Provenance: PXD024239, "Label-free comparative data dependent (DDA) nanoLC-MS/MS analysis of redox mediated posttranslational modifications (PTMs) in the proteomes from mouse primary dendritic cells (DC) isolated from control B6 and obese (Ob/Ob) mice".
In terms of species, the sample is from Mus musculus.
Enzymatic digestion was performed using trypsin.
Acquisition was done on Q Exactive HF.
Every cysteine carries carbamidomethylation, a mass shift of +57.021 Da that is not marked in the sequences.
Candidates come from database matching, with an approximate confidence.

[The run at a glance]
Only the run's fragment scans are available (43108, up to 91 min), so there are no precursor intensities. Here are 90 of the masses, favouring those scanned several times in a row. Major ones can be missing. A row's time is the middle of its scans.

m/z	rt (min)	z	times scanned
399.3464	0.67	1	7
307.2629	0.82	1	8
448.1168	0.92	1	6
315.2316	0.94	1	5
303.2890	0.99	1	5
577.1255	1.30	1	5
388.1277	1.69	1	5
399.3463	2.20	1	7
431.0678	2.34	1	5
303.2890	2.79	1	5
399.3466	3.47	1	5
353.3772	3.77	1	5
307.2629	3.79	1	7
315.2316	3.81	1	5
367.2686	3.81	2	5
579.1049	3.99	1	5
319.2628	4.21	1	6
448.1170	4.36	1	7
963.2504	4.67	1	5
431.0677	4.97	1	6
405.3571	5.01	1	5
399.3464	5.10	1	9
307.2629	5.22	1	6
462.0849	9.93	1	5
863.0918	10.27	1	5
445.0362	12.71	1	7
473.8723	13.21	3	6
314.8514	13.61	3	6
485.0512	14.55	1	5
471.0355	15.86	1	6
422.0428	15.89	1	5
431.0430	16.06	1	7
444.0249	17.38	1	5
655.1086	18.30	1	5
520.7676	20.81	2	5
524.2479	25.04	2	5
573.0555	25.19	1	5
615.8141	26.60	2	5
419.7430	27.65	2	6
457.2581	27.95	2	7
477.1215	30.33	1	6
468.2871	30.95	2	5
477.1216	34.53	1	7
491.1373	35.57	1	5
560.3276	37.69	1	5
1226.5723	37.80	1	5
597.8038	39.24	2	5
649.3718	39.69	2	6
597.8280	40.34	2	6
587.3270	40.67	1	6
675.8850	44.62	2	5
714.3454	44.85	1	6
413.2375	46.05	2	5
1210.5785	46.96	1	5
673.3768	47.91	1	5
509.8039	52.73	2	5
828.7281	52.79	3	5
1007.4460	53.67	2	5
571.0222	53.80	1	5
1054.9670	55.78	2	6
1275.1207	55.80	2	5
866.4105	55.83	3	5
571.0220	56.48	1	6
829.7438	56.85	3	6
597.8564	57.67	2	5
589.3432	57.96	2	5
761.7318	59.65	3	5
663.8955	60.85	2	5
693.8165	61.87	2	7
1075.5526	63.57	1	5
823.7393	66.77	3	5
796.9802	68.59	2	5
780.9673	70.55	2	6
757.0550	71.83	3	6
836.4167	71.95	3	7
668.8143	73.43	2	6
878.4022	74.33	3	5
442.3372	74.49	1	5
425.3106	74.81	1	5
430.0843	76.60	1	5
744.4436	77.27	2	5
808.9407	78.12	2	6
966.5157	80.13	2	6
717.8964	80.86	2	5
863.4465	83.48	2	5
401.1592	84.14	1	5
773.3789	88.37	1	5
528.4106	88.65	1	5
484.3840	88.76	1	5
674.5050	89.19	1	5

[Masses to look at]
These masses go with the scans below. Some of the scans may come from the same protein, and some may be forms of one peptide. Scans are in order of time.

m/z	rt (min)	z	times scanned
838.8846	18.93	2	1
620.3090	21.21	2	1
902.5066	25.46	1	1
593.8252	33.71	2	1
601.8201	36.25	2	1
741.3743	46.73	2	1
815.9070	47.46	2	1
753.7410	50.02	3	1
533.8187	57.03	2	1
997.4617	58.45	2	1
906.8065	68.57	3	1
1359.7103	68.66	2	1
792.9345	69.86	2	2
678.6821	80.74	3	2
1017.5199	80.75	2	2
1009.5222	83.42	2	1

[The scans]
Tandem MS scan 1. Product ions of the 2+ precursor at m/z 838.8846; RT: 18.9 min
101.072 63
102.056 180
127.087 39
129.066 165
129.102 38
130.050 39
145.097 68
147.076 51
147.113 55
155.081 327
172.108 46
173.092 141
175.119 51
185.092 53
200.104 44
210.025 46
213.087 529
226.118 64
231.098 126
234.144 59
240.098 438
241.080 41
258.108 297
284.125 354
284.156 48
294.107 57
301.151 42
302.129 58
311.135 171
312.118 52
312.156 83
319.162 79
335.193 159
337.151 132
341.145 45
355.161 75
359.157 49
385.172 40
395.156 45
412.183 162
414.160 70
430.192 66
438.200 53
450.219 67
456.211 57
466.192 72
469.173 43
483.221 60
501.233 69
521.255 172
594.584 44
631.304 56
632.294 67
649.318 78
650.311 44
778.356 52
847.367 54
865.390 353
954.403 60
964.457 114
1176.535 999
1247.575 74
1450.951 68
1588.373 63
Ions assigned: 101.072 imm(Q), 102.056 imm(E), 129.102 y1-H2O, 145.097 a2, 147.113 y1, 155.081 b2-H2O, 172.108 internal QA-CO, 173.092 b2, 185.092 internal PD-CO, 200.104 internal QA, 213.087 internal PD, 231.098 internal TE, 234.144 y2, 240.098 internal EQ-H2O, 258.108 internal EQ, 284.125 b3-H2O, 312.156 internal PDV, 335.193 y3, 341.145 internal TEQ-H2O, 359.157 internal TEQ, 412.183 b4-H2O, 430.192 b4, 450.219 y4, 483.221 b5-H2O, 501.233 b5, 521.255 y5, 631.304 y6-H2O, 632.294 y6-NH3, 649.318 y6, 778.356 y7, 847.367 y8-H2O, 865.390 y8, 964.457 y9, 1176.535 y11, 1247.575 y12
Proposed peptide: ATEQAPDVSEQADTSK, 99%
Protein: Cell cycle and apoptosis regulator protein 2 (Ccar2, Q8VDP4)

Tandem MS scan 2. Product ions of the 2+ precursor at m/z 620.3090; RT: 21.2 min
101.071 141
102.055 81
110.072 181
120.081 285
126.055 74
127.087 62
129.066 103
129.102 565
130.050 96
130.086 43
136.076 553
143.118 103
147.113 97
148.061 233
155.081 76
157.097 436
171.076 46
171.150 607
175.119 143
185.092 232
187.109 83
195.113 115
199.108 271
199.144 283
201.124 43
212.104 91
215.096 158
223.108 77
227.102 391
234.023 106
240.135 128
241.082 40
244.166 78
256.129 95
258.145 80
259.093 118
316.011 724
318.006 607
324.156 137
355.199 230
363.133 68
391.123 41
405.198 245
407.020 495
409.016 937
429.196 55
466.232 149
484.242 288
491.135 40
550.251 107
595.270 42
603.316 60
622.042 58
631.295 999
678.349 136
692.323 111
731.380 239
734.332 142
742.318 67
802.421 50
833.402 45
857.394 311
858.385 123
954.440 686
Ions assigned: 102.055 imm(E), 130.050 y1-H2O, 148.061 y1, 171.150 a2, 199.144 b2, 259.093 y2-H2O, 324.156 internal PPE, 355.199 internal PEK, 405.198 y3, 429.196 y7++, 484.242 internal EPEK, 550.251 internal PPEPE, 631.295 y5, 678.349 internal PPEPEK, 742.318 y6-H2O, 857.394 y7, 954.440 y8
Proposed peptide: VVSPPEPEKEE, 99%
Protein: Cell cycle and apoptosis regulator protein 2 (Ccar2, Q8VDP4)

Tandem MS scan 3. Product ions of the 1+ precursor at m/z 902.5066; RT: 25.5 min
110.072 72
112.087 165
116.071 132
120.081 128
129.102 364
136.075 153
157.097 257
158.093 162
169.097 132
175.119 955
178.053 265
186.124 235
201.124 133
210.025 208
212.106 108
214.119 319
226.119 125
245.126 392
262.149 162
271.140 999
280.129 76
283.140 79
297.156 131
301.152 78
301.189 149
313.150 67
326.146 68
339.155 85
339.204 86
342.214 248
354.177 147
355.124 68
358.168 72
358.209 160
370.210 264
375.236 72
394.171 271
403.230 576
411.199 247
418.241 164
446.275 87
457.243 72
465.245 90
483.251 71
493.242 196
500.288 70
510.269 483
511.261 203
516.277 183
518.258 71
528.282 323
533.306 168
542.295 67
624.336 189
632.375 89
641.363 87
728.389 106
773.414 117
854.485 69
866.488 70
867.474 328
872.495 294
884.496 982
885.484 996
Ions assigned: 112.087 imm(R-NH3), 129.102 a2, 157.097 b2, 175.119 y1, 186.124 internal VN-CO, 201.124 internal LS, 214.119 internal VN, 262.149 y2, 271.140 b3, 283.140 internal NVS-H2O, 301.152 internal NVS, 342.214 a4, 370.210 b4, 375.236 y3, 446.275 y4, 457.243 b5, 510.269 b6-H2O, 516.277 y5-NH3, 528.282 b6, 533.306 y5, 624.336 b7-NH3, 632.375 y6, 641.363 b7, 728.389 b8, 884.496 prec-H2O, 885.484 prec-NH3
Proposed peptide: GVNVSALSR, 99%
Protein: V-type proton ATPase catalytic subunit A (Atp6v1a, P50516)

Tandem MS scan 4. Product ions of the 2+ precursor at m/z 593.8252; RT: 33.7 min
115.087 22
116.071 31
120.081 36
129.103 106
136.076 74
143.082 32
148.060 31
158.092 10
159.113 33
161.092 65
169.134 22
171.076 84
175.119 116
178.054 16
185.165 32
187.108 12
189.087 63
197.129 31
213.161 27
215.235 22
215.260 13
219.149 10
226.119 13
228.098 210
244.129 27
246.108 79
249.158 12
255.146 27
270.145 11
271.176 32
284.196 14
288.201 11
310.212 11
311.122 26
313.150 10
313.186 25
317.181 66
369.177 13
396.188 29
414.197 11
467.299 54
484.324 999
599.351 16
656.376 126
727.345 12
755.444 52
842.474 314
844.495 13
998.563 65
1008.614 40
Ions assigned: 158.092 y1-NH3, 159.113 internal VS-CO, 161.092 a2, 169.134 internal PV-CO, 171.076 b2-H2O, 175.119 y1, 185.165 internal VL-CO, 187.108 internal VS, 189.087 b2, 197.129 internal PV, 213.161 internal VL, 226.119 internal SGV-H2O, 228.098 b3-H2O, 244.129 internal SGV, 246.108 b3, 271.176 y2-NH3, 288.201 y2, 310.212 internal PVL, 369.177 internal VGDP, 414.197 b5-H2O, 467.299 y4-NH3, 484.324 y4, 599.351 y5, 656.376 y6, 755.444 y7, 842.474 y8, 998.563 y10
Proposed peptide: TSGVSVGDPVLR, 99%
Protein: V-type proton ATPase catalytic subunit A (Atp6v1a, P50516)

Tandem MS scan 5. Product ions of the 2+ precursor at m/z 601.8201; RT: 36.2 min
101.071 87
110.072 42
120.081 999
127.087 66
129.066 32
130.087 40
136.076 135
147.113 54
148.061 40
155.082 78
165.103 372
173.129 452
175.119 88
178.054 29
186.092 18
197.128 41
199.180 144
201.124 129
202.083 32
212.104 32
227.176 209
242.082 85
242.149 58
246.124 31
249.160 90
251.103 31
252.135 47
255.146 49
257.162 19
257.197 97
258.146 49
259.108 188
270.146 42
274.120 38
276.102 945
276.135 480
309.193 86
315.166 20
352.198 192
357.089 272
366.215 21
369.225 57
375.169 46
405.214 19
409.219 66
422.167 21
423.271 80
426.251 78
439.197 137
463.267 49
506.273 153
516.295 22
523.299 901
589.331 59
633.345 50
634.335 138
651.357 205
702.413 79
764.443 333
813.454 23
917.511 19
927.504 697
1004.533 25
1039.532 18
Ions assigned: 101.071 imm(Q), 120.081 imm(F), 127.087 internal PG-CO, 136.076 imm(Y), 155.082 internal PG, 175.119 y1, 242.149 internal LQ, 252.135 internal PGP, 255.146 y2-NH3, 259.108 b2-NH3, 276.135 b2, 352.198 y3-NH3, 369.225 y3, 405.214 internal QYL, 409.219 y4-NH3, 422.167 b3-NH3, 426.251 y4, 439.197 b3, 506.273 y5-NH3, 523.299 y5, 634.335 y6-NH3, 651.357 y6, 764.443 y7, 927.504 y8
Proposed peptide: FQYLQPGPPR, 99%
Protein: Cell cycle and apoptosis regulator protein 2 (Ccar2, Q8VDP4)

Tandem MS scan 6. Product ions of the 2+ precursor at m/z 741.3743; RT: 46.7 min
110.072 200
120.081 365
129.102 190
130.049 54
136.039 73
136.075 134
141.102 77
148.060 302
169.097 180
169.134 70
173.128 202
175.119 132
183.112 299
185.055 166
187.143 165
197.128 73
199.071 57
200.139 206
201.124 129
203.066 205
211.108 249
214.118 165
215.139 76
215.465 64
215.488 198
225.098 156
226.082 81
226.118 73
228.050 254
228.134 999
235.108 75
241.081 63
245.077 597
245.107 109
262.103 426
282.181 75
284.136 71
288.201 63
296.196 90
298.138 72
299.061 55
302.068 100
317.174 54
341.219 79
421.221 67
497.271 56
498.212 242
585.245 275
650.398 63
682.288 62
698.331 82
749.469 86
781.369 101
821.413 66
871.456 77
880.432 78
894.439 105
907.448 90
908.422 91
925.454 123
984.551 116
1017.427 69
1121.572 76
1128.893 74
Ions assigned: 110.072 imm(H), 130.049 y1-H2O, 148.060 y1, 200.139 a2, 211.108 b2-NH3, 228.134 b2, 245.077 y2-NH3, 262.103 y2, 296.196 internal PVV, 341.219 b3, 421.221 internal HSPV, 498.212 internal SCIH, 907.448 b8-H2O, 908.422 b8-NH3, 925.454 b8, 1121.572 b10
Proposed peptide: LNLSCIHSPVVNE, 99%
Protein: Nucleolar protein 58 (Nop58, Q6DFW4)

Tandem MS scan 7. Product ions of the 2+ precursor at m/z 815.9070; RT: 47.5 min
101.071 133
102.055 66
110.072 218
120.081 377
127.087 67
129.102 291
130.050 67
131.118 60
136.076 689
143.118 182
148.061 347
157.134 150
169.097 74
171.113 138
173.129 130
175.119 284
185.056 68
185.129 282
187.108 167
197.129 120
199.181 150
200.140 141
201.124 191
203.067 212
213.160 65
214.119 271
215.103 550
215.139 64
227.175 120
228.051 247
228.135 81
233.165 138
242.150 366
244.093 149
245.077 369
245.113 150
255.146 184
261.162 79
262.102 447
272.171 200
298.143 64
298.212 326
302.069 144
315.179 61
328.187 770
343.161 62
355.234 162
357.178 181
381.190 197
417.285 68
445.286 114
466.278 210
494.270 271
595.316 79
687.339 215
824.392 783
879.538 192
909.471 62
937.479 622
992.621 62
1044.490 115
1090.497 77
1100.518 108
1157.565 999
Ions assigned: 102.055 imm(E), 110.072 imm(H), 129.102 a2, 130.050 y1-H2O, 136.076 imm(Y), 143.118 internal GI-CO, 148.061 y1, 171.113 internal GI, 197.129 internal IT-H2O, 213.160 internal IV, 214.119 internal VN, 215.139 internal IT, 244.093 y2-H2O, 245.077 y2-NH3, 262.102 y2, 343.161 y3-H2O, 381.190 b4, 466.278 a5, 494.270 b5, 595.316 b6, 824.392 b9, 937.479 b10, 1100.518 b11, 1157.565 b12
Proposed peptide: VGSHITGGDIYGIVNE, 99%
Protein: V-type proton ATPase catalytic subunit A (Atp6v1a, P50516)

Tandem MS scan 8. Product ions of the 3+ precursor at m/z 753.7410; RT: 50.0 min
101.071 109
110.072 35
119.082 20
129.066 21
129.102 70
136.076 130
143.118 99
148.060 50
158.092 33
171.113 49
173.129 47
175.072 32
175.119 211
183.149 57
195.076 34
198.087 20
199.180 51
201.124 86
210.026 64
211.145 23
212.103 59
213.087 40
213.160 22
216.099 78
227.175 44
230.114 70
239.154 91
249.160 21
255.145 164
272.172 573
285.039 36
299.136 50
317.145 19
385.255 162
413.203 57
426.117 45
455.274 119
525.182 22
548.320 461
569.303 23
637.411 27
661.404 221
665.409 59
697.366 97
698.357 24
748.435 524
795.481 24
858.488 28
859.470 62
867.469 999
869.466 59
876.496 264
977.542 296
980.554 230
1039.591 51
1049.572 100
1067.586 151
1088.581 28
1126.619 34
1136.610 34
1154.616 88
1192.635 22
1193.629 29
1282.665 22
Ions assigned: 101.071 imm(Q), 136.076 imm(Y), 143.118 a2, 158.092 y1-NH3, 171.113 b2, 173.129 internal LS-CO, 175.072 internal SS, 175.119 y1, 183.149 internal PL-CO, 198.087 internal SQ-H2O, 201.124 internal LS, 211.145 internal PL, 212.103 internal QT-H2O, 216.099 internal SQ, 230.114 internal QT, 255.145 y2-NH3, 272.172 y2, 299.136 internal SQT-H2O, 317.145 internal SQT, 385.255 y3, 413.203 internal PLSD, 455.274 b4, 548.320 y4, 569.303 b11-NH3++, 637.411 a6, 661.404 y5, 665.409 b6, 748.435 y6, 858.488 y7-H2O, 859.470 y7-NH3, 867.469 b8, 876.496 y7, 977.542 y8, 980.554 b9, 1039.591 a10, 1049.572 b10-H2O, 1067.586 b10, 1088.581 y9-NH3, 1126.619 a11, 1136.610 b11-H2O, 1154.616 b11, 1192.635 y10, 1193.629 y10 M+1, 1282.665 b12
Proposed peptide: GIQRPLSDISSQTQSIYIPR, 99%
Protein: V-type proton ATPase catalytic subunit A (Atp6v1a, P50516)

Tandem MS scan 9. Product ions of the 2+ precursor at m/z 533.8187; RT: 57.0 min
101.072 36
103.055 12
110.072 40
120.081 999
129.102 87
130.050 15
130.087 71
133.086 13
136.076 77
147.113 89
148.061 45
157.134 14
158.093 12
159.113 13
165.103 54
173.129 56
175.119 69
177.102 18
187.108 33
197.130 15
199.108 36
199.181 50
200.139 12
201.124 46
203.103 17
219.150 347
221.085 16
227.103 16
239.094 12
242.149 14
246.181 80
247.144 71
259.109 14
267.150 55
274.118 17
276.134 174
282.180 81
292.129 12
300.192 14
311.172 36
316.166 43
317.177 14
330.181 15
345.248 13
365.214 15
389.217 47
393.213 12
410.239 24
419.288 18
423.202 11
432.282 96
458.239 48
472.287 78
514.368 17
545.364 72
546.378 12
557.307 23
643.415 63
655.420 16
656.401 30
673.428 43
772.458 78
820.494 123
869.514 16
Ions assigned: 101.072 imm(Q), 120.081 imm(F), 129.102 y1-H2O, 130.087 y1-NH3, 147.113 y1, 159.113 internal SV-CO, 173.129 internal LS-CO, 187.108 internal SV, 201.124 internal LS, 219.150 a2, 242.149 internal QL, 246.181 y2, 247.144 b2, 276.134 internal FQ, 282.180 internal LSV-H2O, 300.192 internal LSV, 345.248 y3, 389.217 internal FQL, 423.202 internal FFQ, 432.282 y4, 545.364 y5, 655.420 y6-H2O, 656.401 y6-NH3, 673.428 y6, 820.494 y7
Proposed peptide: VFFQLSVVK, 99%
Protein: Cell cycle and apoptosis regulator protein 2 (Ccar2, Q8VDP4)

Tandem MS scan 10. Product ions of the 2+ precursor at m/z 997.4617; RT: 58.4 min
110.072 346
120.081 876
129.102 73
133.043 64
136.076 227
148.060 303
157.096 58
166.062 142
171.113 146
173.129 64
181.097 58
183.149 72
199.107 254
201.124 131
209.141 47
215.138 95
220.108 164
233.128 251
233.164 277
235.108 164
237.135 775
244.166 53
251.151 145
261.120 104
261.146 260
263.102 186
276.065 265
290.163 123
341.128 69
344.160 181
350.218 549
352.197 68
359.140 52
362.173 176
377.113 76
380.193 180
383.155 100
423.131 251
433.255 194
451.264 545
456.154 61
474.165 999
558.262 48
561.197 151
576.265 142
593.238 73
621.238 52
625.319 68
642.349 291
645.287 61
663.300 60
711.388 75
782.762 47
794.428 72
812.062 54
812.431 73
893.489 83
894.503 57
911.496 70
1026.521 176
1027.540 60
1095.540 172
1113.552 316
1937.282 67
Ions assigned: 110.072 imm(H), 120.081 imm(F), 133.043 imm(C(cam)), 136.076 imm(Y), 148.060 y1, 171.113 internal TP-CO, 173.129 internal TV-CO, 181.097 internal TP-H2O, 199.107 internal TP, 201.124 internal TV, 209.141 a2, 215.138 internal LT, 235.108 internal DF-CO, 237.135 b2, 251.151 internal HL, 261.146 y2, 263.102 internal DF, 276.065 internal CD, 341.128 internal PTC-H2O, 344.160 internal TPY-H2O, 350.218 b3, 352.197 internal HLT, 359.140 internal PTC, 362.173 internal TPY, 377.113 internal TCD, 423.131 internal CDF, 433.255 b4-H2O, 451.264 b4, 474.165 internal PTCD, 576.265 internal PYTVD, 621.238 internal PTCDF, 663.300 internal PYTVDS, 711.388 b6, 794.428 b7-H2O, 812.431 b7, 893.489 b8-H2O, 911.496 b8, 1026.521 b9, 1095.540 b10-H2O, 1113.552 b10
Proposed peptide: VHLTPYTVDSPTCDFLE, 99%
Protein: Cell cycle and apoptosis regulator protein 2 (Ccar2, Q8VDP4)

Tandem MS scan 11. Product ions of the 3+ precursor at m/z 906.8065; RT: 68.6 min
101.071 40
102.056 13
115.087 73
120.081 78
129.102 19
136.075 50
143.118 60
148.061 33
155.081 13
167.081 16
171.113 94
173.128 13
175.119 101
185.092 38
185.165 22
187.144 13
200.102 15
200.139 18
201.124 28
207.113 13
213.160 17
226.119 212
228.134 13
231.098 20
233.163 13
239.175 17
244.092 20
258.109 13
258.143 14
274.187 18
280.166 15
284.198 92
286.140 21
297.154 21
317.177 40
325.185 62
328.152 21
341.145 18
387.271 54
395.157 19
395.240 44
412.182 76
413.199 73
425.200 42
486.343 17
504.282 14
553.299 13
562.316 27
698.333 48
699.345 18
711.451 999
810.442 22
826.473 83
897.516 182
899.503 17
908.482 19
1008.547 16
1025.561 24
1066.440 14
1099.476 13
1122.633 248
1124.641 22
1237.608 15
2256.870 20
Ions assigned: 101.071 imm(Q), 102.056 imm(E), 143.118 a2, 167.081 internal SP-H2O, 171.113 b2, 173.128 internal SL-CO, 175.119 y1, 185.092 internal SP, 185.165 internal VL-CO, 200.102 internal QA, 200.139 internal QV-CO, 201.124 internal SL, 213.160 internal VL, 226.119 internal PQ, 228.134 internal QV, 244.092 internal GGE, 274.187 y2, 284.198 b3, 286.140 internal LDG, 297.154 internal PQA, 325.185 internal PQV, 341.145 internal DPQ, 387.271 y3, 412.182 internal DPQA, 486.343 y4, 504.282 y9-H2O++, 553.299 y10-NH3++, 711.451 y6, 826.473 y7, 897.516 y8, 1008.547 y9-NH3, 1025.561 y9, 1122.633 y10
Proposed peptide: AVLVGGEWSPSLDGLDPQADPQVLVR, 90%
Protein: Cell cycle and apoptosis regulator protein 2 (Ccar2, Q8VDP4)

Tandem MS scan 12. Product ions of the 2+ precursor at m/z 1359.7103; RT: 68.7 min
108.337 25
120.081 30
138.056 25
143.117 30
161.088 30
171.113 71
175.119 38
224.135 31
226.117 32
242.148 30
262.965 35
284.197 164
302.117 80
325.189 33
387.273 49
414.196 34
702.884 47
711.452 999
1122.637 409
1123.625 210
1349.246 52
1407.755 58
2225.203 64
The same neutral mass as scan 11, at another charge and at about the same time. Shared peaks include that scan's b2, b3, y1, y3, y6 and y10.
Ions assigned: 143.117 a2, 171.113 b2, 175.119 y1, 226.117 internal PQ, 284.197 b3, 325.189 internal PQV, 387.273 y3, 711.452 y6, 1122.637 y10, 1407.755 y13
Proposed peptide: AVLVGGEWSPSLDGLDPQADPQVLVR, 90%
Protein: Cell cycle and apoptosis regulator protein 2 (Ccar2, Q8VDP4)

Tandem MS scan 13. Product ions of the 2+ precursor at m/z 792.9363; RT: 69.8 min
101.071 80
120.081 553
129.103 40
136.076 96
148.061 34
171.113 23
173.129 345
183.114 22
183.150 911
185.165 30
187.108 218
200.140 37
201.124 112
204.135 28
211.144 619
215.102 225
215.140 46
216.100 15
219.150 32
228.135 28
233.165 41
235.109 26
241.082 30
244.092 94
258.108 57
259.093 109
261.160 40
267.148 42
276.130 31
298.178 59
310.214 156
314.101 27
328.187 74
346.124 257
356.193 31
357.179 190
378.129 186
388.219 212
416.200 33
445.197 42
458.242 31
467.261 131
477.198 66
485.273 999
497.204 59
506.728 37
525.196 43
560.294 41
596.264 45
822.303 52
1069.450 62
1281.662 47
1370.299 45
Ions assigned: 120.081 imm(F), 129.103 y1-H2O, 187.108 a2, 204.135 y2, 215.102 b2, 328.187 b3, 388.219 y4, 467.261 y5-H2O, 485.273 y5
Proposed peptide: DVLFGNLDLLPPSGK, 55%; alternatively another sequence or form, 45%
Protein: Cell cycle and apoptosis regulator protein 2 (Ccar2, Q8VDP4), if the peptide is right

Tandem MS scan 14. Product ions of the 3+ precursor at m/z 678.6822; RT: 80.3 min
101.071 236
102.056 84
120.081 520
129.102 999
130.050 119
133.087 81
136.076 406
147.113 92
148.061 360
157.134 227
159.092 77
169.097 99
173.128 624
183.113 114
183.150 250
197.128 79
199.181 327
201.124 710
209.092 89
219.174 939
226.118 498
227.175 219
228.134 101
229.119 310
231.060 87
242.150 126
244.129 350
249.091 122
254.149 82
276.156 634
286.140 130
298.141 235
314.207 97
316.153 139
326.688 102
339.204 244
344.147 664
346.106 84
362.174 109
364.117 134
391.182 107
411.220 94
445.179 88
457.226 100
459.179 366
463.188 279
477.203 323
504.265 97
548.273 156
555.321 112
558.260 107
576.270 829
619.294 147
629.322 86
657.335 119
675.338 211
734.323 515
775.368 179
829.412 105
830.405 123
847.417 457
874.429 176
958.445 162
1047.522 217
Ions assigned: 101.071 imm(Q), 102.056 imm(E), 130.050 y1-H2O, 148.061 y1, 276.156 y2, 298.141 b3-H2O, 314.207 internal ISL, 316.153 b3, 344.147 internal LDD, 346.106 internal DTM[+15.9949]-H2O, 362.174 internal TM[+15.9949]I, 364.117 internal DTM[+15.9949], 391.182 y3, 445.179 b4-H2O, 463.188 b4, 477.203 internal DTM[+15.9949]I, 504.265 y4, 548.273 a5, 558.260 b5-H2O, 576.270 b5, 619.294 y5, 657.335 b6-H2O, 675.338 b6, 734.323 y6, 847.417 y7, 874.429 b8, 1047.522 y9
Proposed peptide: VDTM[+15.9949]IVQAISLLDDLDKE, 98%
Protein: Nucleolar protein 58 (Nop58, Q6DFW4)

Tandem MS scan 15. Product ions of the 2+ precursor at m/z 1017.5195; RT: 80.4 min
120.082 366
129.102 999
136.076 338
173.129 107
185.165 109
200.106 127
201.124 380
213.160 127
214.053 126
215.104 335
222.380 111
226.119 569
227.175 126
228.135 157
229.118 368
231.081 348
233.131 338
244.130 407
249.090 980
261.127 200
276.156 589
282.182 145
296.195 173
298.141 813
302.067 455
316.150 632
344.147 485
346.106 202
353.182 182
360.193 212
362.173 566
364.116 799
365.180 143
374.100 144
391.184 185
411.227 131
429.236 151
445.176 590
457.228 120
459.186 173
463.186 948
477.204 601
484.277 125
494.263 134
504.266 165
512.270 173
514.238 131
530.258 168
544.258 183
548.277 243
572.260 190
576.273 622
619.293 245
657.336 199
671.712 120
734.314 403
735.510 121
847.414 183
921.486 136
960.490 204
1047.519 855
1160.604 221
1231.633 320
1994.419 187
The same neutral mass as scan 14, in a different charge state and at about the same time. Recurring here: scan 14's b5, y2, y3, y4, y5, y6, y7 and y9.
Ions assigned: 215.104 b2, 276.156 y2, 298.141 b3-H2O, 316.150 b3, 344.147 internal LDD, 346.106 internal DTM[+15.9949]-H2O, 360.193 internal M[+15.9949]IV, 362.173 internal TM[+15.9949]I, 364.116 internal DTM[+15.9949], 391.184 y3, 429.236 internal SLLD, 445.176 b4-H2O, 457.228 internal LLDD, 463.186 b4, 477.204 internal DTM[+15.9949]I, 504.266 y4, 512.270 b5-CH4SO, 548.277 a5, 576.273 b5, 619.293 y5, 734.314 y6, 847.414 y7, 960.490 y8, 1047.519 y9, 1160.604 y10, 1231.633 y11
Proposed peptide: VDTM[+15.9949]IVQAISLLDDLDKE, 99%
Protein: Nucleolar protein 58 (Nop58, Q6DFW4)

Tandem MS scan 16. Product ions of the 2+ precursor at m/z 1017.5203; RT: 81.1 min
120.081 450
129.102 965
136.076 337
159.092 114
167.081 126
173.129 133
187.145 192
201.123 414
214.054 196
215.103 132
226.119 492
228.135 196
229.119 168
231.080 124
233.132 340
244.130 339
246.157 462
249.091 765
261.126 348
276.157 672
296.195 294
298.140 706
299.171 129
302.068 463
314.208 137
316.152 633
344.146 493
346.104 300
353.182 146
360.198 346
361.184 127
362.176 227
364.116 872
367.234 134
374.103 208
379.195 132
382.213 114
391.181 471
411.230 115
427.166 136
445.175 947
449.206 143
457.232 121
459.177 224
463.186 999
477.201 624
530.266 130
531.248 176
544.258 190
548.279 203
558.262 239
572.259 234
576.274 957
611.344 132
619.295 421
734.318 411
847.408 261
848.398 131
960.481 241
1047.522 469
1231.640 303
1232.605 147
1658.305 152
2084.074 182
The same neutral mass as scan 14, at another charge. Recurring here: that scan's b4, b5, y2, y3, y5, y6, y7 and y9.
Ions assigned: 215.103 b2, 276.157 y2, 296.195 internal ISL-H2O, 298.140 b3-H2O, 299.171 internal VQA, 314.208 internal ISL, 316.152 b3, 344.146 internal LDD, 360.198 internal M[+15.9949]IV, 362.176 internal TM[+15.9949]I, 364.116 internal DTM[+15.9949], 391.181 y3, 445.175 b4-H2O, 457.232 internal LLDD, 463.186 b4, 477.201 internal DTM[+15.9949]I, 548.279 a5, 558.262 b5-H2O, 576.274 b5, 611.344 b6-CH4SO, 619.295 y5, 734.318 y6, 847.408 y7, 960.481 y8, 1047.522 y9, 1231.640 y11
Proposed peptide: VDTM[+15.9949]IVQAISLLDDLDKE, 99%
Protein: Nucleolar protein 58 (Nop58, Q6DFW4)

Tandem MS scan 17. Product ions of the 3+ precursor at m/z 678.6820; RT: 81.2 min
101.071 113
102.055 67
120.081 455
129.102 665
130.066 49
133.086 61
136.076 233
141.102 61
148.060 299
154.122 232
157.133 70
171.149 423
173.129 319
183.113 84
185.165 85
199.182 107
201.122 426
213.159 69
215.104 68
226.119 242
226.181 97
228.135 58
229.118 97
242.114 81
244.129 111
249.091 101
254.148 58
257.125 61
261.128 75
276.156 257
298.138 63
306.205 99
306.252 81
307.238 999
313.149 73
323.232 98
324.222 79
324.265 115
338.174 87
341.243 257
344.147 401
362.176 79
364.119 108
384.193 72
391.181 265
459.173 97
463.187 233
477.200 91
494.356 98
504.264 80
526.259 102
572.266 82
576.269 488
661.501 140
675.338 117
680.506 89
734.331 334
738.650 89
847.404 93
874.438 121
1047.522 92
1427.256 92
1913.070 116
The same neutral mass as scan 15, at another charge. Recurring here: that scan's b4, b5, y2, y3, y4, y6, y7 and y9.
Ions assigned: 101.071 imm(Q), 102.055 imm(E), 130.066 y2-NH3++, 148.060 y1, 215.104 b2, 276.156 y2, 298.138 b3-H2O, 344.147 internal LDD, 362.176 internal TM[+15.9949]I, 364.119 internal DTM[+15.9949], 391.181 y3, 459.173 internal DDLD, 463.187 b4, 477.200 internal DTM[+15.9949]I, 504.264 y4, 576.269 b5, 675.338 b6, 734.331 y6, 847.404 y7, 874.438 b8, 1047.522 y9
Proposed peptide: VDTM[+15.9949]IVQAISLLDDLDKE, 99%
Protein: Nucleolar protein 58 (Nop58, Q6DFW4)

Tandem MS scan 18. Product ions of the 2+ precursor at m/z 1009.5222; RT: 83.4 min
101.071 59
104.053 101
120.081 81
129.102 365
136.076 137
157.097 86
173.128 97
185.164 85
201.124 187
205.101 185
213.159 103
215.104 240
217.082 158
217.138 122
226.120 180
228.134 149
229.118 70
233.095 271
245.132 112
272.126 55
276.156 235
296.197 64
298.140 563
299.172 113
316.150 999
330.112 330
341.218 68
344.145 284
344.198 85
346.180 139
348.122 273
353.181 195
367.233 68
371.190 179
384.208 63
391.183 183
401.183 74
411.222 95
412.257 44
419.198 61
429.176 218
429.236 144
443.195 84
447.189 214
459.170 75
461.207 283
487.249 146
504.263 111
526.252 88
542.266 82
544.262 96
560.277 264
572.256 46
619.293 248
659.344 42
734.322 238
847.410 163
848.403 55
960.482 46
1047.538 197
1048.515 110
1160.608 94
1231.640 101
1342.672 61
Compared with scan 17, the neutral mass is about 15.99 Da lighter. The peaks in common include scan 17's b2, y2, y3, y4, y6 and y7. Shifted by that mass: scan 17's b4 to 447.189, b5 to 560.277, b6 to 659.344.
Ions assigned: 101.071 imm(Q), 104.053 imm(M), 173.128 internal IS-CO, 185.164 internal IV-CO, 201.124 internal IS, 205.101 internal TM-CO, 213.159 internal IV, 215.104 b2, 217.082 internal DT, 217.138 internal MI-CO, 228.134 internal VQ, 229.118 internal LD, 233.095 internal TM, 245.132 internal MI, 276.156 y2, 298.140 b3-H2O, 299.172 internal VQA, 316.150 b3, 330.112 internal DTM-H2O, 341.218 internal IVQ, 344.145 internal LDD, 344.198 internal MIV, 346.180 internal TMI, 348.122 internal DTM, 391.183 y3, 412.257 internal IVQA, 419.198 a4, 429.176 b4-H2O, 429.236 internal SLLD, 447.189 b4, 459.170 internal DDLD, 461.207 internal DTMI, 504.263 y4, 542.266 b5-H2O, 560.277 b5, 619.293 y5, 659.344 b6, 734.322 y6, 847.410 y7, 960.482 y8, 1160.608 y10, 1231.640 y11, 1342.672 y12-NH3
Proposed peptide: VDTMIVQAISLLDDLDKE, 99%
Protein: Nucleolar protein 58 (Nop58, Q6DFW4)

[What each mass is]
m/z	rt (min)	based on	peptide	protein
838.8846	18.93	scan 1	ATEQAPDVSEQADTSK	Ccar2
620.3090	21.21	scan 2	VVSPPEPEKEE	Ccar2
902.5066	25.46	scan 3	GVNVSALSR	Atp6v1a
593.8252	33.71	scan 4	TSGVSVGDPVLR	Atp6v1a
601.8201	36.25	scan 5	FQYLQPGPPR	Ccar2
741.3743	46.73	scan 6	LNLSCIHSPVVNE	Nop58
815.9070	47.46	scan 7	VGSHITGGDIYGIVNE	Atp6v1a
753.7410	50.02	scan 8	GIQRPLSDISSQTQSIYIPR	Atp6v1a
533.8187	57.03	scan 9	VFFQLSVVK	Ccar2
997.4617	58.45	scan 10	VHLTPYTVDSPTCDFLE	Ccar2
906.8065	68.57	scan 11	AVLVGGEWSPSLDGLDPQADPQVLVR	Ccar2
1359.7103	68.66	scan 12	AVLVGGEWSPSLDGLDPQADPQVLVR	Ccar2
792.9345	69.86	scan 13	DVLFGNLDLLPPSGK (uncertain)	Ccar2, if the peptide is right
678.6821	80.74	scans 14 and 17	VDTM[+15.9949]IVQAISLLDDLDKE	Nop58
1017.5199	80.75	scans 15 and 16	VDTM[+15.9949]IVQAISLLDDLDKE	Nop58
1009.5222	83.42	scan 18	VDTMIVQAISLLDDLDKE	Nop58

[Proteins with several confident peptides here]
- Scans 1, 2, 5, 9, 10, 11 and 12: 6 peptides of Cell cycle and apoptosis regulator protein 2 (Ccar2, Q8VDP4). These scans cover residues 76-84, 226-242, 357-382, 408-417, 463-478 and 566-576 of its 922 residues. Scan 13 may belong here too.
- Scans 3, 4, 7 and 8: 4 peptides of V-type proton ATPase catalytic subunit A (Atp6v1a, P50516). These scans cover residues 70-81, 101-129 and 143-158 of its 617 residues.
- Scans 6, 14, 15, 16, 17 and 18: 2 peptides of Nucleolar protein 58 (Nop58, Q6DFW4). These scans cover residues 102-114 and 158-175 of its 536 residues.